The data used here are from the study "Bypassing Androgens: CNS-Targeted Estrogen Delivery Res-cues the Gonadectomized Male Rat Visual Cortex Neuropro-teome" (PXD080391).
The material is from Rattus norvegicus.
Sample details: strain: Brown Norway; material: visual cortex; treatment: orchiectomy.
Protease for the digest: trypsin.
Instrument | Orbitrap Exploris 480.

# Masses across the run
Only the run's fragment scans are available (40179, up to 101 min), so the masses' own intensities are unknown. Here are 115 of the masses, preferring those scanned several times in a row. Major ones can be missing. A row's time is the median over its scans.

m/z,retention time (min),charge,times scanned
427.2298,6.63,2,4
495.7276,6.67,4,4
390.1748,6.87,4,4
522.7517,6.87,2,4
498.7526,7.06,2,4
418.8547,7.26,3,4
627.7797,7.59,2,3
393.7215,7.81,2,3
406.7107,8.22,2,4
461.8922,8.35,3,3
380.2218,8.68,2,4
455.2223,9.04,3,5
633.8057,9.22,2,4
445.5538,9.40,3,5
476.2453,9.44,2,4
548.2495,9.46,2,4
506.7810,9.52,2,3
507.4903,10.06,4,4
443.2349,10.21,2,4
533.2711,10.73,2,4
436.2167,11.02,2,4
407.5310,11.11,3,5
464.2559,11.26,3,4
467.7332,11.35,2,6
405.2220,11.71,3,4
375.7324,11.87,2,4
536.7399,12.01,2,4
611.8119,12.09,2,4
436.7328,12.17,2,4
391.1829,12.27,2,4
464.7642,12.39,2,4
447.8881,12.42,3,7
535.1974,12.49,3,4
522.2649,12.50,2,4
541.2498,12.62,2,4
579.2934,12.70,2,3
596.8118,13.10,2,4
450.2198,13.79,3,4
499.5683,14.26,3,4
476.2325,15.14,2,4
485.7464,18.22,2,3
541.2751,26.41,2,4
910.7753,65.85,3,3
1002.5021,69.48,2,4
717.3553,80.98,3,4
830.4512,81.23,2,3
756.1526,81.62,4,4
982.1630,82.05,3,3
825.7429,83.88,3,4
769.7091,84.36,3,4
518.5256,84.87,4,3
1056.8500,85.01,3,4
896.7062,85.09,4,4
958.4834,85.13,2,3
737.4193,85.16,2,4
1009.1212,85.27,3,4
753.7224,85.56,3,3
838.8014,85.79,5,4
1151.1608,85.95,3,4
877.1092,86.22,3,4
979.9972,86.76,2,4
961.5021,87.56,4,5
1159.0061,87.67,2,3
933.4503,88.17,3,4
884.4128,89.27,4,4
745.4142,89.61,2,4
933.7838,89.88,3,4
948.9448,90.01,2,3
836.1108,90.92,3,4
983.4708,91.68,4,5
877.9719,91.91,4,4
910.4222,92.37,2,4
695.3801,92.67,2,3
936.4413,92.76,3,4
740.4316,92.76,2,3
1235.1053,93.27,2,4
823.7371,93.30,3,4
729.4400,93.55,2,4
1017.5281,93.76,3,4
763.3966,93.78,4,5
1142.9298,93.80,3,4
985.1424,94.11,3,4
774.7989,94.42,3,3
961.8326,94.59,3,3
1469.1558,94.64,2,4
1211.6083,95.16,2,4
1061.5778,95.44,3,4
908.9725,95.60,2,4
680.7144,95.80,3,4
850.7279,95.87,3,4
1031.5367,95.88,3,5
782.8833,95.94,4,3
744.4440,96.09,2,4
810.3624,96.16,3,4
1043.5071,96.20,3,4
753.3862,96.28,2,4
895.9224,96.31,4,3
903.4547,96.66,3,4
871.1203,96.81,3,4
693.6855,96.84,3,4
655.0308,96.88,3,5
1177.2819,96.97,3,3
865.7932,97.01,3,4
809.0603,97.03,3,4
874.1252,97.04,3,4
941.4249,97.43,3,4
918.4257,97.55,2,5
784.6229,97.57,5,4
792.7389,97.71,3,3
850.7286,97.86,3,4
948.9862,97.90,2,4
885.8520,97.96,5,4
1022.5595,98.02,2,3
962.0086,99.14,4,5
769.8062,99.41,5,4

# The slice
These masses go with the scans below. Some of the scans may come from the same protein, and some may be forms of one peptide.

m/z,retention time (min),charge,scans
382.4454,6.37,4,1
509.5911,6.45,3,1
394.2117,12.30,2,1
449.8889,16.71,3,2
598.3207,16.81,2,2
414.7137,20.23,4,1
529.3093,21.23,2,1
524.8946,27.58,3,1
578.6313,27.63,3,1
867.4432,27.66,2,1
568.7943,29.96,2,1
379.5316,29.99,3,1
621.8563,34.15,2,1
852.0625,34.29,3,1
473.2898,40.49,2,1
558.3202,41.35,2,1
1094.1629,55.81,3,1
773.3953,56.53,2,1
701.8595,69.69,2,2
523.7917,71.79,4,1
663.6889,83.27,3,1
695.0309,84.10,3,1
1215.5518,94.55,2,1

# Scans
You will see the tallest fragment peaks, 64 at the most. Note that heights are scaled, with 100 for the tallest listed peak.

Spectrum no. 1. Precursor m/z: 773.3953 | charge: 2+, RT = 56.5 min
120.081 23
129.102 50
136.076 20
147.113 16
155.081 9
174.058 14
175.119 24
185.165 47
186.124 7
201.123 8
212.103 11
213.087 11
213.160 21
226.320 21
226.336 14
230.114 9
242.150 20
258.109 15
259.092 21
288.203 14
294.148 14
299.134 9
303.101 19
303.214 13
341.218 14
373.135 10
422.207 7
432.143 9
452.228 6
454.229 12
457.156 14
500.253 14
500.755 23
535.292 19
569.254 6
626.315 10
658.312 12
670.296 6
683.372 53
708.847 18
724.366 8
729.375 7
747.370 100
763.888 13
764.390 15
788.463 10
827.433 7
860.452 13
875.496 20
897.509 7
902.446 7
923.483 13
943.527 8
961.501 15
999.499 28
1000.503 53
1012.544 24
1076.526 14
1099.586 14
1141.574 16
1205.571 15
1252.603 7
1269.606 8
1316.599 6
Identified fragments:
147.113: y1 +K
294.148: y2 +M[Oxidation]
422.207: y3 +Q
535.292: y4 +L
747.370: y6 +PD
860.452: y7 +L
961.501: y8 +T
1076.526: y9 +D
1205.571: y10 +E
213.160: b2 +VL
341.218: b3 +Q
129.102: y1-H2O
683.372: y6-CH4SO
897.509: y8-CH4SO
1141.574: y10-CH4SO
1316.599: y11-NH3
658.312: y11-H2O^2
185.165: a2
764.390: p-H2O^2
373.135: internal-QED
454.229: internal-PDLQ
Likeliest peptide: VLQEDTLPDLQM[Oxidation]K (99%)
Source protein: Basigin (Bsg, P26453)

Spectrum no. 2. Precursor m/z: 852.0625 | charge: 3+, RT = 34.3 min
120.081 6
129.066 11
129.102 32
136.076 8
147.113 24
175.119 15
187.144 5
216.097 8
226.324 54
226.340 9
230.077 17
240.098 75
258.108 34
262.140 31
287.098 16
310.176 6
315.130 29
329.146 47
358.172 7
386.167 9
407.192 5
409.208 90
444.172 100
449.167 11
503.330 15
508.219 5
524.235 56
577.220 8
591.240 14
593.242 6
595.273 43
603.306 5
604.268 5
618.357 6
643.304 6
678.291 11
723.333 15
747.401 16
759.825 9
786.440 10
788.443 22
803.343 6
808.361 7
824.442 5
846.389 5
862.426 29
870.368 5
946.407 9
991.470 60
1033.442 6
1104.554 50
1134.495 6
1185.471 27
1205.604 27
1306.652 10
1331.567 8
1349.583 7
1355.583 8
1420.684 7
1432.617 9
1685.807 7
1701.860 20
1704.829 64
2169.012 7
Identified fragments:
175.119: y1 +R
503.330: y4 +TKV
618.357: y5 +D
747.401: y6 +E
862.426: y7 +D
991.470: y8 +E
1104.554: y9 +I
1205.604: y10 +T
603.306: y10^2
1306.652: y11 +T
1420.684: y12 +N
2169.012: y19
230.077: b2 +ND
287.098: b3 +G
386.167: b4 +V
643.304: b6 +KE
946.407: b9 +SSE
1033.442: b10 +S
1134.495: b11 +T
1349.583: b13 +NT
508.219: b10-H2O^2
1331.567: b13-H2O
1432.617: b14-H2O
358.172: a4
846.389: p-NH3^3
Likeliest peptide: NDGVKESSESTNTTIEDEDTKVR (99%)
Source protein: Calcium/calmodulin-dependent protein kinase type II subunit alpha (Camk2a, P11275)

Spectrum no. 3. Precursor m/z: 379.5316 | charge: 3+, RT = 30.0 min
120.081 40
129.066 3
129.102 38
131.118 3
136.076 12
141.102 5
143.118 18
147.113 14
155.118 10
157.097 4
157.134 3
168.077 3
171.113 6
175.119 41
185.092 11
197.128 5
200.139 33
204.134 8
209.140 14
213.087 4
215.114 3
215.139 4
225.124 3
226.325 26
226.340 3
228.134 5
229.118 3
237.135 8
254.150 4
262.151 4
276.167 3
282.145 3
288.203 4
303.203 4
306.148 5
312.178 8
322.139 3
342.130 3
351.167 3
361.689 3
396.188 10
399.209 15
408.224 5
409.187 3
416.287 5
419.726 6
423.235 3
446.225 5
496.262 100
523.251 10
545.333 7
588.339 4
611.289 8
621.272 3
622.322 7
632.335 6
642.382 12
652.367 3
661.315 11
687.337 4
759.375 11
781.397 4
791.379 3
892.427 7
Identified fragments:
175.119: y1 +R
312.178: y2 +H
399.209: y3 +S
496.262: y4 +P
611.289: y5 +D
306.148: y5^2
781.397: y7 +GL
228.134: b2 +NL
892.427: y8-NH3
446.225: y8-H2O^2
396.188: b4-NH3
200.139: a2
Likeliest peptide: NLQGLDPSHR (99%)
Source protein: Cholecystokinin (Cck, P01355)

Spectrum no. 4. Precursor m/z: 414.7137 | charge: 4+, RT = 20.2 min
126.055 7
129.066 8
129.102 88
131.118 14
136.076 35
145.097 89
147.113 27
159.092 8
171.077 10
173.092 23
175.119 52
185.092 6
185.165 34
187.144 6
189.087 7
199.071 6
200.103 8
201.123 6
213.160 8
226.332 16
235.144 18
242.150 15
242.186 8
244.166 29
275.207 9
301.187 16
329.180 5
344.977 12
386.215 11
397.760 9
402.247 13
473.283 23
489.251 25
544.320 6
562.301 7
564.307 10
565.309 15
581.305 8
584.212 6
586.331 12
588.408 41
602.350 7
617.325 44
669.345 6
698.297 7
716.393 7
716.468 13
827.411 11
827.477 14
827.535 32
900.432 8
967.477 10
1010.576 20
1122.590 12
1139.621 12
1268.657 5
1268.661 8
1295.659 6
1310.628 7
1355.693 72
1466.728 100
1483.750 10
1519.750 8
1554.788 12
Identified fragments:
175.119: y1 +R
1010.576: y7
1139.621: y8 +E
1268.661: y9 +E
1355.693: y10 +S
1483.750: y11 +Q
1554.788: y12 +A
173.092: b2 +TA
1122.590: y8-NH3
669.345: y10-H2O^2
1466.728: y11-NH3
145.097: a2
159.092: imm(W)
Likeliest peptide: TAQSEETRVWHRR (99%)
Source protein: Calcium/calmodulin-dependent protein kinase type II subunit alpha (Camk2a, P11275)
Probable second peptide in the scan: EKAEGDAAALNR [z=3] - b3 329.180, y3 402.247, y4 473.283, y5 544.320

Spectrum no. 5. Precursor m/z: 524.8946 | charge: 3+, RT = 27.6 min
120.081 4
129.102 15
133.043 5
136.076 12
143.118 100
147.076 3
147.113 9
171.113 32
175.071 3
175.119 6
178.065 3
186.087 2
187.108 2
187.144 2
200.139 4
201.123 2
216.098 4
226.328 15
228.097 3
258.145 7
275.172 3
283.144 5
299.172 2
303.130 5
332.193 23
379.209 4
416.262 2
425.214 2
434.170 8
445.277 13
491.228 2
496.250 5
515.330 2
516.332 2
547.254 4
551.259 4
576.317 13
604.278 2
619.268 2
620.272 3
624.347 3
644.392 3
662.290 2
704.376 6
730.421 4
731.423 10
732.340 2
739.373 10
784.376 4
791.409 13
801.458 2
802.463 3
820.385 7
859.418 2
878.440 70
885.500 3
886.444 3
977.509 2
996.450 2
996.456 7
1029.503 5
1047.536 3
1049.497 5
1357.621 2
Identified fragments:
175.119: y1 +R
434.170: y7^2
171.113: b2 +VA
258.145: b3 +S
143.118: a2
120.081: imm(F)
133.043: imm(C(cam))
Likeliest peptide: VASSFVDTGDC[Carbamidomethyl]QMR (40%); or C[Carbamidomethyl]QC[Carbamidomethyl]KPGYQGDGFR (20%)
Different peptides fit this precursor.
Source protein: Nutritionally-regulated adipose and cardiac enriched protein homolog (C6h14orf180, A0ABK0LEH8), if the peptide is right
Probable second peptide in the scan: YFDKASYR [z=2] - y3 425.214, y4 496.250, y5 624.347, y6 739.373, y7 886.444

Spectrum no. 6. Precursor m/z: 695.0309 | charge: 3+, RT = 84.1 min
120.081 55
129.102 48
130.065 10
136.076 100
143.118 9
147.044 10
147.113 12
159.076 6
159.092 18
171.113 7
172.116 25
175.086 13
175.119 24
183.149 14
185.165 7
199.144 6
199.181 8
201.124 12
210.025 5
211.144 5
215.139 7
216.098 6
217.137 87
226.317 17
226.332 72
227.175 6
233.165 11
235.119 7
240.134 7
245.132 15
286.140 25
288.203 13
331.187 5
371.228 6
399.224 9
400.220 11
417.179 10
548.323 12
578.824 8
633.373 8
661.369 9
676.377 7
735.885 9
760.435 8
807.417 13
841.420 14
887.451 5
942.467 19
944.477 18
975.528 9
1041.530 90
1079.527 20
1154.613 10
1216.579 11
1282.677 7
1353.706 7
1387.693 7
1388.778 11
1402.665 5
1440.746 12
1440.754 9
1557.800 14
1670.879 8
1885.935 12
Identified fragments:
175.119: y1 +R
288.203: y2 +I
548.323: y4 +PY
676.377: y5 +Q
807.417: y6 +M
944.477: y7 +H
1041.530: y8 +P
1154.613: y9 +L
1282.677: y10 +Q
1353.706: y11 +A
1440.746: y12 +S
245.132: b2 +MI
417.179: b4 +GD
217.137: a2
286.140: internal-IGD
399.224: internal-IGDI
400.220: internal-LSAQ
136.076: imm(Y)
Likeliest peptide: MIGDILSAQLPHMQPYIR (99%)
Source protein: Intersectin-1 (Itsn1, Q9WVE9)

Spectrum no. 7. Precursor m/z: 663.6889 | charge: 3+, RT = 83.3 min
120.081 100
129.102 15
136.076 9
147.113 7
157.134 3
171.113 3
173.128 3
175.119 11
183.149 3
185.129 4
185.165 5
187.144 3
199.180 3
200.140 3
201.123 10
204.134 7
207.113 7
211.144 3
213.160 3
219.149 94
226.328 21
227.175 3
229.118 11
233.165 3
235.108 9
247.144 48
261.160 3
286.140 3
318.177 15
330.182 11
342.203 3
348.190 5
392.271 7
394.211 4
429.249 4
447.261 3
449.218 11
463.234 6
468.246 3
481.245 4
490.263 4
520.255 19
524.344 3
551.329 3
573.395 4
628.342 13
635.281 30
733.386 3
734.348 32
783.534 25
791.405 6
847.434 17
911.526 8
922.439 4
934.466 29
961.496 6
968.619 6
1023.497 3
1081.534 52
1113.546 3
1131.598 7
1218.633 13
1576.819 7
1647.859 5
Identified fragments:
175.119: y1 +R
490.263: y4 +LSD
733.386: y6 +KD
961.496: y8 +LD
1131.598: y10 +GI
1218.633: y11 +S
1576.819: y15
1647.859: y16 +A
229.118: b2 +ID
342.203: b3 +L
201.123: a2
Likeliest peptide: IDLAGSTLSGILDKDLSDR (90%)
Source protein: SH3 domain-containing kinase-binding protein 1 (Sh3kbp1, Q925Q9)

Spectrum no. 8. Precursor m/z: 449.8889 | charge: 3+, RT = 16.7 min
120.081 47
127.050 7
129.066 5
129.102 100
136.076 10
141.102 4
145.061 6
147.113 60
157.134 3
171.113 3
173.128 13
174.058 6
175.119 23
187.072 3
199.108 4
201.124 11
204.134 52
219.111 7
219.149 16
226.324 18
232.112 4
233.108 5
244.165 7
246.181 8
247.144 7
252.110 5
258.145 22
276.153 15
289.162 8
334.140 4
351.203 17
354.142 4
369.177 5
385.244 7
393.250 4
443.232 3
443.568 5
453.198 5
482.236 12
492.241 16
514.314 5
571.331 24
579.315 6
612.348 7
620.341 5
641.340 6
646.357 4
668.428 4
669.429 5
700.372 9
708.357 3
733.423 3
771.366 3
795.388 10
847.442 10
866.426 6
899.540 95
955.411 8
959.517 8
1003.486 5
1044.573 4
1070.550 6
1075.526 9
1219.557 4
Identified fragments:
147.113: y1 +K
246.181: y2 +V
393.250: y3 +F
579.315: y5 +GE
708.357: y6 +E
795.388: y7 +S
866.426: y8 +A
1003.486: y9 +H
1219.557: y11 +SE
482.236: b4
955.411: b9
129.102: y1-H2O
199.108: b2-NH3
233.108: b4-NH3^2
334.140: internal-GEF
354.142: internal-SEH
120.081: imm(F)
Likeliest peptide: KSEHASEGEFVK (99%)
Source protein: Basigin (Bsg, P26453)
Probable second peptide in the scan: EKEPELKSETR [z=3] - y1 175.119, b2 258.145, y4 492.241, y5 620.341, y6 733.423, y8 959.517

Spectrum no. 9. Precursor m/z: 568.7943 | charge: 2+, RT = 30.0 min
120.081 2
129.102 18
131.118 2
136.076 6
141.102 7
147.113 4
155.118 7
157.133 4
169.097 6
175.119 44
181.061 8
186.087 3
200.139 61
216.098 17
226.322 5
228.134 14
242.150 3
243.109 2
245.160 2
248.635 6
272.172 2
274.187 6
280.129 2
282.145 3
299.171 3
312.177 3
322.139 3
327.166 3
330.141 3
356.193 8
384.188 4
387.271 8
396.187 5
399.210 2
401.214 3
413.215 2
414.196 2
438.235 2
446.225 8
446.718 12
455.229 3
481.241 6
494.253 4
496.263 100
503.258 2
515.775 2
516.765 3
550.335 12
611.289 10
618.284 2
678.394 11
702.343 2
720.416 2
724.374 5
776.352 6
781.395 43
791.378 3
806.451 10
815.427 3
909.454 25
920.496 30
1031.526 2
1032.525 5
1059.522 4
The same neutral mass as scan 3, in a different charge state and at about the same time. The peaks in common include scan 3's b2, y1, y2, y3, y4, y5 and y7.
Identified fragments:
175.119: y1 +R
312.177: y2 +H
399.210: y3 +S
496.263: y4 +P
611.289: y5 +D
724.374: y6 +L
781.395: y7 +G
909.454: y8 +Q
455.229: y8^2
228.134: b2 +NL
356.193: b3 +Q
413.215: b4 +G
446.225: y8-H2O^2
446.718: y8-NH3^2
503.258: y9-NH3^2
396.187: b4-NH3
200.139: a2
186.087: internal-QG
242.150: internal-LQ
299.171: internal-LQG
414.196: internal-QGLD
Likeliest peptide: NLQGLDPSHR (99%)
Source protein: Cholecystokinin (Cck, P01355)

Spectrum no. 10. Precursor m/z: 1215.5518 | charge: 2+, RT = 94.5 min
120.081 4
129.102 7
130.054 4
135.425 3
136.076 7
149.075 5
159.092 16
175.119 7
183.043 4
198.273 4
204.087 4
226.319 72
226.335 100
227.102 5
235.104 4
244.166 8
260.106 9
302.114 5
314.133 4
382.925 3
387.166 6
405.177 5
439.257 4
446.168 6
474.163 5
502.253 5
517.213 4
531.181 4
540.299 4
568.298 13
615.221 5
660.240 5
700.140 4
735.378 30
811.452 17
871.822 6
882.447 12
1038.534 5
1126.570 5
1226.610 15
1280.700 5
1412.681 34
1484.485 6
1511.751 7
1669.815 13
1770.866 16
Identified fragments:
175.119: y1 +R
735.378: y6
882.447: y7 +F
1038.534: y9 +GV
1226.610: y11 +TS
1412.681: y13 +GE
1511.751: y14 +V
1669.815: y16 +GT
1770.866: y17 +T
474.163: b4
660.240: b5 +W
446.168: a4
120.081: imm(F)
136.076: imm(Y)
159.092: imm(W)
Likeliest peptide: DGDWWTGTVGETSGVFPSNYVR (90%)
Source protein: Intersectin-1 (Itsn1, Q9WVE9)

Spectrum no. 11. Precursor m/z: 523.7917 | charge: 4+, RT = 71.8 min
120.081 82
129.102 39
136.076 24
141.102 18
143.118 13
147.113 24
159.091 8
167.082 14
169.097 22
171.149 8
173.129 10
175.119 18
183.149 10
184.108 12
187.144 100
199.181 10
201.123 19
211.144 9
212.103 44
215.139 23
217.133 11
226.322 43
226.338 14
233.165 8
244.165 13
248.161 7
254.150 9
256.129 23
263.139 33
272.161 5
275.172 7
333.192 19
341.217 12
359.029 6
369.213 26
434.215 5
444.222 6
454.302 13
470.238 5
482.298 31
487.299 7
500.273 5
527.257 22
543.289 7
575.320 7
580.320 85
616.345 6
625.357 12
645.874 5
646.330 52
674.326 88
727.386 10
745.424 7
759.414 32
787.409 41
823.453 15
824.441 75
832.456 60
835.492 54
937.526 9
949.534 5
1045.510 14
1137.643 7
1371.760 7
Identified fragments:
147.113: y1 +K
275.172: y3 +GA
580.320: y6 +PAH
727.386: y7 +F
824.441: y8 +P
937.526: y9 +L
1137.643: y11 +SL
470.238: b4
527.257: b5 +G
674.326: b6 +F
787.409: b7 +L
129.102: y1-H2O
201.123: y2-NH3
646.330: a6
759.414: a7
254.150: internal-ASL-H2O
256.129: internal-PAS
272.161: internal-ASL
369.213: internal-LPAS
434.215: internal-PAHGA
482.298: internal-PASLL
120.081: imm(F)
Likeliest peptide: SRPEGFLPASLLPFPAHGAK (90%)
Source protein: SH3 domain-containing kinase-binding protein 1 (Sh3kbp1, Q925Q9)

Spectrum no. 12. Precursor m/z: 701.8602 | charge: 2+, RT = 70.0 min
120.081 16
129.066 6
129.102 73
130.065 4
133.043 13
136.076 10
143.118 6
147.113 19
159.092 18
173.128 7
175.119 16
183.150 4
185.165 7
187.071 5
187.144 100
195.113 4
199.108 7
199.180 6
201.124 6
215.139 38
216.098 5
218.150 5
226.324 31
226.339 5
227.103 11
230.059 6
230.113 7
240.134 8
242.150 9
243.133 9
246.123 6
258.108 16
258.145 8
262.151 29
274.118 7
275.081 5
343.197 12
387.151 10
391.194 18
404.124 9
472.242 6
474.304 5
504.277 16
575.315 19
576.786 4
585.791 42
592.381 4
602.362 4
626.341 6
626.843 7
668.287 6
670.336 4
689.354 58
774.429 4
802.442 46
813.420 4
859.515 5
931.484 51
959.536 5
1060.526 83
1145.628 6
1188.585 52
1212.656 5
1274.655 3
Identified fragments:
175.119: y1 +R
262.151: y2 +S
391.194: y3 +E
504.277: y4 +L
575.315: y5 +A
689.354: y6 +N
802.442: y7 +I
931.484: y8 +E
1060.526: y9 +E
1188.585: y10 +Q
215.139: b2 +TL
343.197: b3 +Q
472.242: b4 +E
585.791: y10-H2O^2
187.144: a2
230.113: internal-QE-CO
242.150: internal-LQ
243.133: internal-EI
258.108: internal-QE
387.151: internal-QEE
Likeliest peptide: TLQEEINALESR (99%)
Source protein: Prefoldin subunit 4 (Pfdn4, M0R5N4)

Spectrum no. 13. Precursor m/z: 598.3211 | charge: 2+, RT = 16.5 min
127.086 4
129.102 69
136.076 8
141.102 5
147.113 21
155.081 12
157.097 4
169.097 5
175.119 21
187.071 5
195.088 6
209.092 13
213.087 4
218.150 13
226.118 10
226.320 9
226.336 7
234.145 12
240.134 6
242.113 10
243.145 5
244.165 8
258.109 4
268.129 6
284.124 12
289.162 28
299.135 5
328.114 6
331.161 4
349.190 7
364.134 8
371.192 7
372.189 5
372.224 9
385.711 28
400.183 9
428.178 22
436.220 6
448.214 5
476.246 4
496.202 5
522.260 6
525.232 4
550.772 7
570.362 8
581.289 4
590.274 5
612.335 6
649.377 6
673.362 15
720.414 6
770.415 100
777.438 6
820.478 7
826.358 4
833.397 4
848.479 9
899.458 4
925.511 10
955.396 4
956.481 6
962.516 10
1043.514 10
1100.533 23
Identified fragments:
147.113: y1 +K
234.145: y2 +S
962.516: b8
129.102: y1-H2O
240.134: b2-NH3
Likeliest peptide: QKM[Oxidation]STLEKSK (60%)
Source protein: Craniofacial development protein 1 (Cfdp1, Q75UQ2), if the peptide is right

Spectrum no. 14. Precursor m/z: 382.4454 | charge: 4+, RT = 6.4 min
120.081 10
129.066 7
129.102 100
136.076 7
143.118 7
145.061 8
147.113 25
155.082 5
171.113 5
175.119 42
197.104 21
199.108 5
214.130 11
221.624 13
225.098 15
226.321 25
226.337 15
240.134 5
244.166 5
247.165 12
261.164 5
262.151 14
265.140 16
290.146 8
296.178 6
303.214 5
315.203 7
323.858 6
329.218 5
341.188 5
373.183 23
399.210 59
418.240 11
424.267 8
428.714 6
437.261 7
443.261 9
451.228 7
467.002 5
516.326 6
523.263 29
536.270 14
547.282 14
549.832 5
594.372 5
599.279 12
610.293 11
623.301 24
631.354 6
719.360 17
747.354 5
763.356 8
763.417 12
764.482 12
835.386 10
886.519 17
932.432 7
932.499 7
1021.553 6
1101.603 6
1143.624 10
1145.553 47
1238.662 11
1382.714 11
Identified fragments:
175.119: y1 +R
516.326: y4 +KNV
631.354: y5 +D
1101.603: y9
1238.662: y10 +H
1382.714: y12 +GS
145.061: b2 +GS
Likeliest peptide: GSGSHLNDKDKNVR (90%)
Source protein: Basigin (Bsg, P26453)

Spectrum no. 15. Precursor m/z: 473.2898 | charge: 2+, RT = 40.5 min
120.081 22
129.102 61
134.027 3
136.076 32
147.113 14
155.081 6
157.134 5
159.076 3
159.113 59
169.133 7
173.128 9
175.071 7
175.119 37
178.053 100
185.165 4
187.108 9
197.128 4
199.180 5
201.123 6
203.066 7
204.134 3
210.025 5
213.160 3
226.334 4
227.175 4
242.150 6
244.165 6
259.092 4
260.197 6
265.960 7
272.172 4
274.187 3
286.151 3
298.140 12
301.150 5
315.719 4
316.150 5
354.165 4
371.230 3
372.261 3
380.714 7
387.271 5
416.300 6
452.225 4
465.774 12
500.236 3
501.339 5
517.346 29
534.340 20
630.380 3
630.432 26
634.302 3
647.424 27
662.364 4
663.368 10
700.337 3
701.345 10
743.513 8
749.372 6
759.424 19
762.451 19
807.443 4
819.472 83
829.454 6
Identified fragments:
175.119: y1 +R
416.300: y3 +LK
517.346: y4 +T
630.432: y5 +L
315.719: y5^2
743.513: y6 +L
372.261: y6^2
203.066: b2 +DS
316.150: b3 +L
298.140: b3-H2O
175.071: a2
Likeliest peptide: DSLLTLKR (99%)
Source protein: Intersectin-1 (Itsn1, Q9WVE9)
Probable second peptide in the scan: KGDIFLVR [z=2] - y2 274.187, b3 301.150, y3 387.271, y4 534.340, y5 647.424, y6 762.451, y7 819.472

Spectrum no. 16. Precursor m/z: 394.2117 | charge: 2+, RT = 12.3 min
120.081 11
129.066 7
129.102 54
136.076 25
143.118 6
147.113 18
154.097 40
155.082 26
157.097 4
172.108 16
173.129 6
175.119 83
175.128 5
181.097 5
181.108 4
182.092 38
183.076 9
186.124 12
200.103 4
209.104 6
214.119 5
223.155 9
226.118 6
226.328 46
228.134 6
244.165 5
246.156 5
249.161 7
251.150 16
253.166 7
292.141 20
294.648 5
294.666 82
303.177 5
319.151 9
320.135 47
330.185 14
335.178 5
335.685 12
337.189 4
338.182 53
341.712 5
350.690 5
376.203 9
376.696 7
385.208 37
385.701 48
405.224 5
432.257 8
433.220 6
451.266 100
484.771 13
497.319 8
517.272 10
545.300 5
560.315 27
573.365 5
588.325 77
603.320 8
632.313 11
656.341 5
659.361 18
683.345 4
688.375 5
Identified fragments:
175.119: y1 +R
246.156: y2 +A
303.177: y3 +G
588.325: y5 +ER
294.666: y5^2
659.361: y6 +A
330.185: y6^2
200.103: b2 +QA
182.092: b2-H2O
183.076: b2-NH3
172.108: a2
385.208: p-H2O^2
385.701: p-NH3^2
Likeliest peptide: QAERGAR (95%)
Source protein: Apoptosis, caspase activation inhibitor (Predicted), isoform CRA_a (Aven, A6HP55)

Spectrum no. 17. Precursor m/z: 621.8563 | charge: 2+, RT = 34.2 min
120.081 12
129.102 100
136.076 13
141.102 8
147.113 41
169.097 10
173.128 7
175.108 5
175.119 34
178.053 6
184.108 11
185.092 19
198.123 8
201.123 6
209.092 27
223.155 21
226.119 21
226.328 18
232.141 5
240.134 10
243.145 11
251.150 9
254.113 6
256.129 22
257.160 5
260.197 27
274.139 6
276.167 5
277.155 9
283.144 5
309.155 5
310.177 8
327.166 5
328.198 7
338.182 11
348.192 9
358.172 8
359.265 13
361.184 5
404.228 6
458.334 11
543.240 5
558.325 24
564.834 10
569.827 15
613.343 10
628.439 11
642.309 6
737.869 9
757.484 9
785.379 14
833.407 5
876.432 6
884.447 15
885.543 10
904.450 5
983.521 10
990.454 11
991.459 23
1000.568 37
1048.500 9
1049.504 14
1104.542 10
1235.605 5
Identified fragments:
147.113: y1 +K
260.197: y2 +L
359.265: y3 +V
458.334: y4 +V
628.439: y6 +GI
757.484: y7 +E
885.543: y8 +Q
1000.568: y9 +D
564.834: y10^2 +K
243.145: b2 +NK
358.172: b3 +D
785.379: b7
884.447: b8 +V
983.521: b9 +V
129.102: y1-H2O
226.119: b2-NH3
613.343: p-NH3^2
Likeliest peptide: NKDQEGIVVLK (99%)
Source protein: Intersectin-1 (Itsn1, Q9WVE9)

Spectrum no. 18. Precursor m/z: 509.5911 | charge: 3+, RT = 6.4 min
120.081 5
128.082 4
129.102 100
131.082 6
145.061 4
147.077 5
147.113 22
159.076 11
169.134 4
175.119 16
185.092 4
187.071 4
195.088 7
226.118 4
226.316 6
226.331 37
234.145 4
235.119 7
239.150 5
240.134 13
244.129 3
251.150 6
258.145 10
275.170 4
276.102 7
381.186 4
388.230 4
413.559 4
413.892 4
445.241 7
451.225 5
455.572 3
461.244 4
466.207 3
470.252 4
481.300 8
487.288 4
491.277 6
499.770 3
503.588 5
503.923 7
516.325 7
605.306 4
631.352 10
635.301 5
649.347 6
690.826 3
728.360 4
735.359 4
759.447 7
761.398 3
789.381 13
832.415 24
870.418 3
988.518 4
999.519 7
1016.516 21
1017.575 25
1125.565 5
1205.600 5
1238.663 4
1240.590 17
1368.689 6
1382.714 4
Same neutral mass as scan 14, in a different charge state and at about the same time. Shared peaks include scan 14's b2, y1, y4, y5, y10 and y12.
Identified fragments:
175.119: y1 +R
388.230: y3 +NV
516.325: y4 +K
631.352: y5 +D
759.447: y6 +K
988.518: y8 +ND
1238.663: y10 +HL
1382.714: y12 +GS
145.061: b2 +GS
503.588: p-H2O^3
503.923: p-NH3^3
Likeliest peptide: GSGSHLNDKDKNVR (90%); or ASKDGEIHRGEAEK (5%)
Different peptides fit this precursor.
Source protein: Basigin (Bsg, P26453)

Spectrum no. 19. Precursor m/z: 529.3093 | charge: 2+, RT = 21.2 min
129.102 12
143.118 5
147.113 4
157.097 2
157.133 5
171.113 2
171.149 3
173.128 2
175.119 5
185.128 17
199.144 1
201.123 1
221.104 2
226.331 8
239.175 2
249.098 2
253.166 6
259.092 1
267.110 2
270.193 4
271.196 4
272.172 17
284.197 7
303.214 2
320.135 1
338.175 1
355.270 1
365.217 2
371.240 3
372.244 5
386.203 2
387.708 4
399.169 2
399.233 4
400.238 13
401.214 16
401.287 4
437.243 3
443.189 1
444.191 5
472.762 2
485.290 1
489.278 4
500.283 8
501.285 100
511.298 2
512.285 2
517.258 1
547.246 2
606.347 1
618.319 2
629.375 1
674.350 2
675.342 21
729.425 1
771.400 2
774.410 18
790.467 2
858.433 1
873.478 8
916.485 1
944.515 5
Identified fragments: no assignments
Likeliest peptide: no reliable match

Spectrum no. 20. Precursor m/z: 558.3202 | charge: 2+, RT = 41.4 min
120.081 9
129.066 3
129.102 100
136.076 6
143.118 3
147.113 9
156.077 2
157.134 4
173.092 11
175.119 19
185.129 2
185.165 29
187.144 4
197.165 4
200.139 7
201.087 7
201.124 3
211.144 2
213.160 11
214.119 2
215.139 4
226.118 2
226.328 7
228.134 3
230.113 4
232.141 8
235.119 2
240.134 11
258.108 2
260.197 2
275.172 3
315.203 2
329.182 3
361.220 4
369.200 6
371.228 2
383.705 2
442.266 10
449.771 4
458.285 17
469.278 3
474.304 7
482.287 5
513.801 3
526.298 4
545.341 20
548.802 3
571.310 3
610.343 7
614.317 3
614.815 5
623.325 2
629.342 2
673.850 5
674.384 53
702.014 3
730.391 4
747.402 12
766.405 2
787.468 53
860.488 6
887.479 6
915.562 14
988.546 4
Identified fragments:
175.119: y1 +R
361.220: y3 +SV
474.304: y4 +L
545.341: y5 +A
674.384: y6 +E
787.468: y7 +L
915.562: y8 +K
458.285: y8^2
201.087: b2 +AE
329.182: b3 +K
442.266: b4 +L
571.310: b5 +E
449.771: y8-NH3^2
513.801: y9-H2O^2
173.092: a2
157.134: internal-AL-CO
185.129: internal-AL
201.124: internal-LS
371.228: internal-EKL
Likeliest peptide: AEKLEALSVR (90%)
Source protein: RAN binding protein 1 (Ranbp1, D4A2G9)

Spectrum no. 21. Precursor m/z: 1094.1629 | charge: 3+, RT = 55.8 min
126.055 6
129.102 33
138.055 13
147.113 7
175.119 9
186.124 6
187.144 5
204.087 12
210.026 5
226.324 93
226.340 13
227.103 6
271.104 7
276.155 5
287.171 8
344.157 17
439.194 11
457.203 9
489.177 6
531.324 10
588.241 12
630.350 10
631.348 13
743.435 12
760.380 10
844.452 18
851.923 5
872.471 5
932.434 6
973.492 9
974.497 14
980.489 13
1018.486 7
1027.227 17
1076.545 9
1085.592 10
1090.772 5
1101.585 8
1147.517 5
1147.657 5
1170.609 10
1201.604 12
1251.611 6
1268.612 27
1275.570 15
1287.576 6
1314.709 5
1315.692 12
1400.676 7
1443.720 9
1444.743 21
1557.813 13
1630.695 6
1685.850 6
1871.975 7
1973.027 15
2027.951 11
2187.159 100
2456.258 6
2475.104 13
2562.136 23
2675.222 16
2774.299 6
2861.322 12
Identified fragments:
147.113: y1 +K
276.155: y2 +E
631.348: y5 +QQV
760.380: y6 +E
1275.570: y11
1630.695: y14 +PEE
2027.951: y17 +QRL
2475.104: y22
2562.136: y23 +S
2675.222: y24 +I
2774.299: y25 +V
2861.322: y26 +S
129.102: y1-H2O
271.104: b4-H2O
489.177: b6-H2O
588.241: b7-H2O
Likeliest peptide: SGSGMSVISSSSADQRLPEEPSSEDEQQVEK (90%)
Source protein: Intersectin-1 (Itsn1, Q9WVE9)
Probable second peptide in the scan: TLTGKEIEIDIEPTDKVER [z=2] - y1 175.119, y4 531.324, y7 844.452, b8 872.471, y8 973.492, y10 1201.604, y14 1685.850

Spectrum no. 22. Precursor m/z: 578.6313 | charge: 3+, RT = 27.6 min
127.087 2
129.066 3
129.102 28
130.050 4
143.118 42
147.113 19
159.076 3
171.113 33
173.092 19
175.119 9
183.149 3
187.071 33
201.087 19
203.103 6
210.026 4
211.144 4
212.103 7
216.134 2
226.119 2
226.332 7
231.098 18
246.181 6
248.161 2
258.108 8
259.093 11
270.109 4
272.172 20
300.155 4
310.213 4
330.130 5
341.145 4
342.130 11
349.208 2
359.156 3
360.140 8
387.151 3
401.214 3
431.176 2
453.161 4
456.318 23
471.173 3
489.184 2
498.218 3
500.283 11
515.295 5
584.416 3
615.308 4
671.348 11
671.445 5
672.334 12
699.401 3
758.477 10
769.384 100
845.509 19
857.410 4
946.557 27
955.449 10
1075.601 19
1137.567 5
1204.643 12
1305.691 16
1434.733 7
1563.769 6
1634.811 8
Identified fragments:
147.113: y1 +K
246.181: y2 +V
456.318: y4 +PL
584.416: y5 +K
671.445: y6 +S
758.477: y7 +S
845.509: y8 +S
946.557: y9 +T
1075.601: y10 +E
1204.643: y11 +E
1305.691: y12 +T
1434.733: y13 +E
1563.769: y14 +E
1634.811: y15 +A
171.113: b2 +VA
300.155: b3 +E
129.102: y1-H2O
143.118: a2
310.213: internal-PLV
330.130: internal-AEE
342.130: internal-EET-H2O
360.140: internal-EET
431.176: internal-AEET
489.184: internal-EETE
Likeliest peptide: VAEETEETSSSKPLVK (99%)
Source protein: Craniofacial development protein 1 (Cfdp1, Q75UQ2)

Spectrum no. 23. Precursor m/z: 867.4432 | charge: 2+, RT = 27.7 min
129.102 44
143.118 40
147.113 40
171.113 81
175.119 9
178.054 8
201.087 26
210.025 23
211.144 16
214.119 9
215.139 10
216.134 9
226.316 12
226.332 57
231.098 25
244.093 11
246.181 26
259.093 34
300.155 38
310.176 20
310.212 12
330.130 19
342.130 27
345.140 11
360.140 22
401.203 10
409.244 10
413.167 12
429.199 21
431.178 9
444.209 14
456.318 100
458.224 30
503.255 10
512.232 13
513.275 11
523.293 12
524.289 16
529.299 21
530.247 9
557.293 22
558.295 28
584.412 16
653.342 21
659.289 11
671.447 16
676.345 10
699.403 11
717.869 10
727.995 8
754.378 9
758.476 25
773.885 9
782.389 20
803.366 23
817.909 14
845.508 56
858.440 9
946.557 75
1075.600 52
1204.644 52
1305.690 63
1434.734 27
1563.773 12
Same neutral mass as scan 22, at another charge and at about the same time. Shared peaks include that scan's y7, y8, y9, y10, y11, y12, y13 and y14.
Identified fragments:
147.113: y1 +K
246.181: y2 +V
456.318: y4 +PL
584.412: y5 +K
671.447: y6 +S
758.476: y7 +S
845.508: y8 +S
946.557: y9 +T
1075.600: y10 +E
1204.644: y11 +E
1305.690: y12 +T
653.342: y12^2
1434.734: y13 +E
717.869: y13^2
1563.773: y14 +E
782.389: y14^2
817.909: y15^2 +A
171.113: b2 +VA
300.155: b3 +E
429.199: b4 +E
530.247: b5 +T
659.289: b6 +E
129.102: y1-H2O
529.299: y10-H2O^2
773.885: y14-NH3^2
512.232: b5-H2O
143.118: a2
401.203: a4
858.440: p-H2O^2
201.087: internal-AE
211.144: internal-PL
216.134: internal-SK
231.098: internal-ET
259.093: internal-EE
310.212: internal-PLV
330.130: internal-AEE
342.130: internal-EET-H2O
360.140: internal-EET
431.178: internal-AEET
Likeliest peptide: VAEETEETSSSKPLVK (99%)
Source protein: Craniofacial development protein 1 (Cfdp1, Q75UQ2)

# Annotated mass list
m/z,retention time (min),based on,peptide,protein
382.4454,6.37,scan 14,GSGSHLNDKDKNVR,Bsg
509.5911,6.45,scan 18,GSGSHLNDKDKNVR,Bsg
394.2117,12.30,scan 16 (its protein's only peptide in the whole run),QAERGAR,Aven (rests on one peptide)
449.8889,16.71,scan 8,KSEHASEGEFVK,Bsg
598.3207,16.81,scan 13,QKM[Oxidation]STLEKSK (uncertain),"Cfdp1, if the peptide is right"
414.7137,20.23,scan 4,TAQSEETRVWHRR,Camk2a
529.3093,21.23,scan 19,unknown,-
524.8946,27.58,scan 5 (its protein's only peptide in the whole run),VASSFVDTGDC[Carbamidomethyl]QMR (only a guess),"C6h14orf180, if the peptide is right (rests on one peptide)"
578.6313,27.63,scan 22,VAEETEETSSSKPLVK,Cfdp1
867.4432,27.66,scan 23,VAEETEETSSSKPLVK,Cfdp1
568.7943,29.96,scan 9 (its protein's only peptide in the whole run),NLQGLDPSHR,Cck (rests on one peptide)
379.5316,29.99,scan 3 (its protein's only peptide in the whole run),NLQGLDPSHR,Cck (rests on one peptide)
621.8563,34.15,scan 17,NKDQEGIVVLK,Itsn1
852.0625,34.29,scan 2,NDGVKESSESTNTTIEDEDTKVR,Camk2a
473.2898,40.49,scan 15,DSLLTLKR,Itsn1
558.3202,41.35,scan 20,AEKLEALSVR,Ranbp1
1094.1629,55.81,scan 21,SGSGMSVISSSSADQRLPEEPSSEDEQQVEK,Itsn1
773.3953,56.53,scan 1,VLQEDTLPDLQM[Oxidation]K,Bsg
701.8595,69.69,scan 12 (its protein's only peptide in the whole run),TLQEEINALESR,Pfdn4 (rests on one peptide)
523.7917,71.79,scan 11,SRPEGFLPASLLPFPAHGAK,Sh3kbp1
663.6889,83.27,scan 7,IDLAGSTLSGILDKDLSDR,Sh3kbp1
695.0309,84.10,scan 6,MIGDILSAQLPHMQPYIR,Itsn1
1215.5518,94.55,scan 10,DGDWWTGTVGETSGVFPSNYVR,Itsn1

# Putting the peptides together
- Scans 1, 8, 14 and 18: 3 peptides of Basigin (Bsg, P26453). These scans cover residues 177-189, 228-239 and 370-383 of its 388 residues.
- Scans 2 and 4: 2 peptides of Calcium/calmodulin-dependent protein kinase type II subunit alpha (Camk2a, P11275). These scans cover residues 324-346 and 446-458 of its 478 residues.
- Scans 6, 10, 15, 17 and 21: 5 peptides of Intersectin-1 (Itsn1, Q9WVE9). These scans cover residues 313-343, 461-471, 562-569, 1027-1048 and 1306-1323 of its 1713 residues.
- Scans 7 and 11: 2 peptides of SH3 domain-containing kinase-binding protein 1 (Sh3kbp1, Q925Q9). These scans cover residues 173-192 and 483-501 of its 709 residues.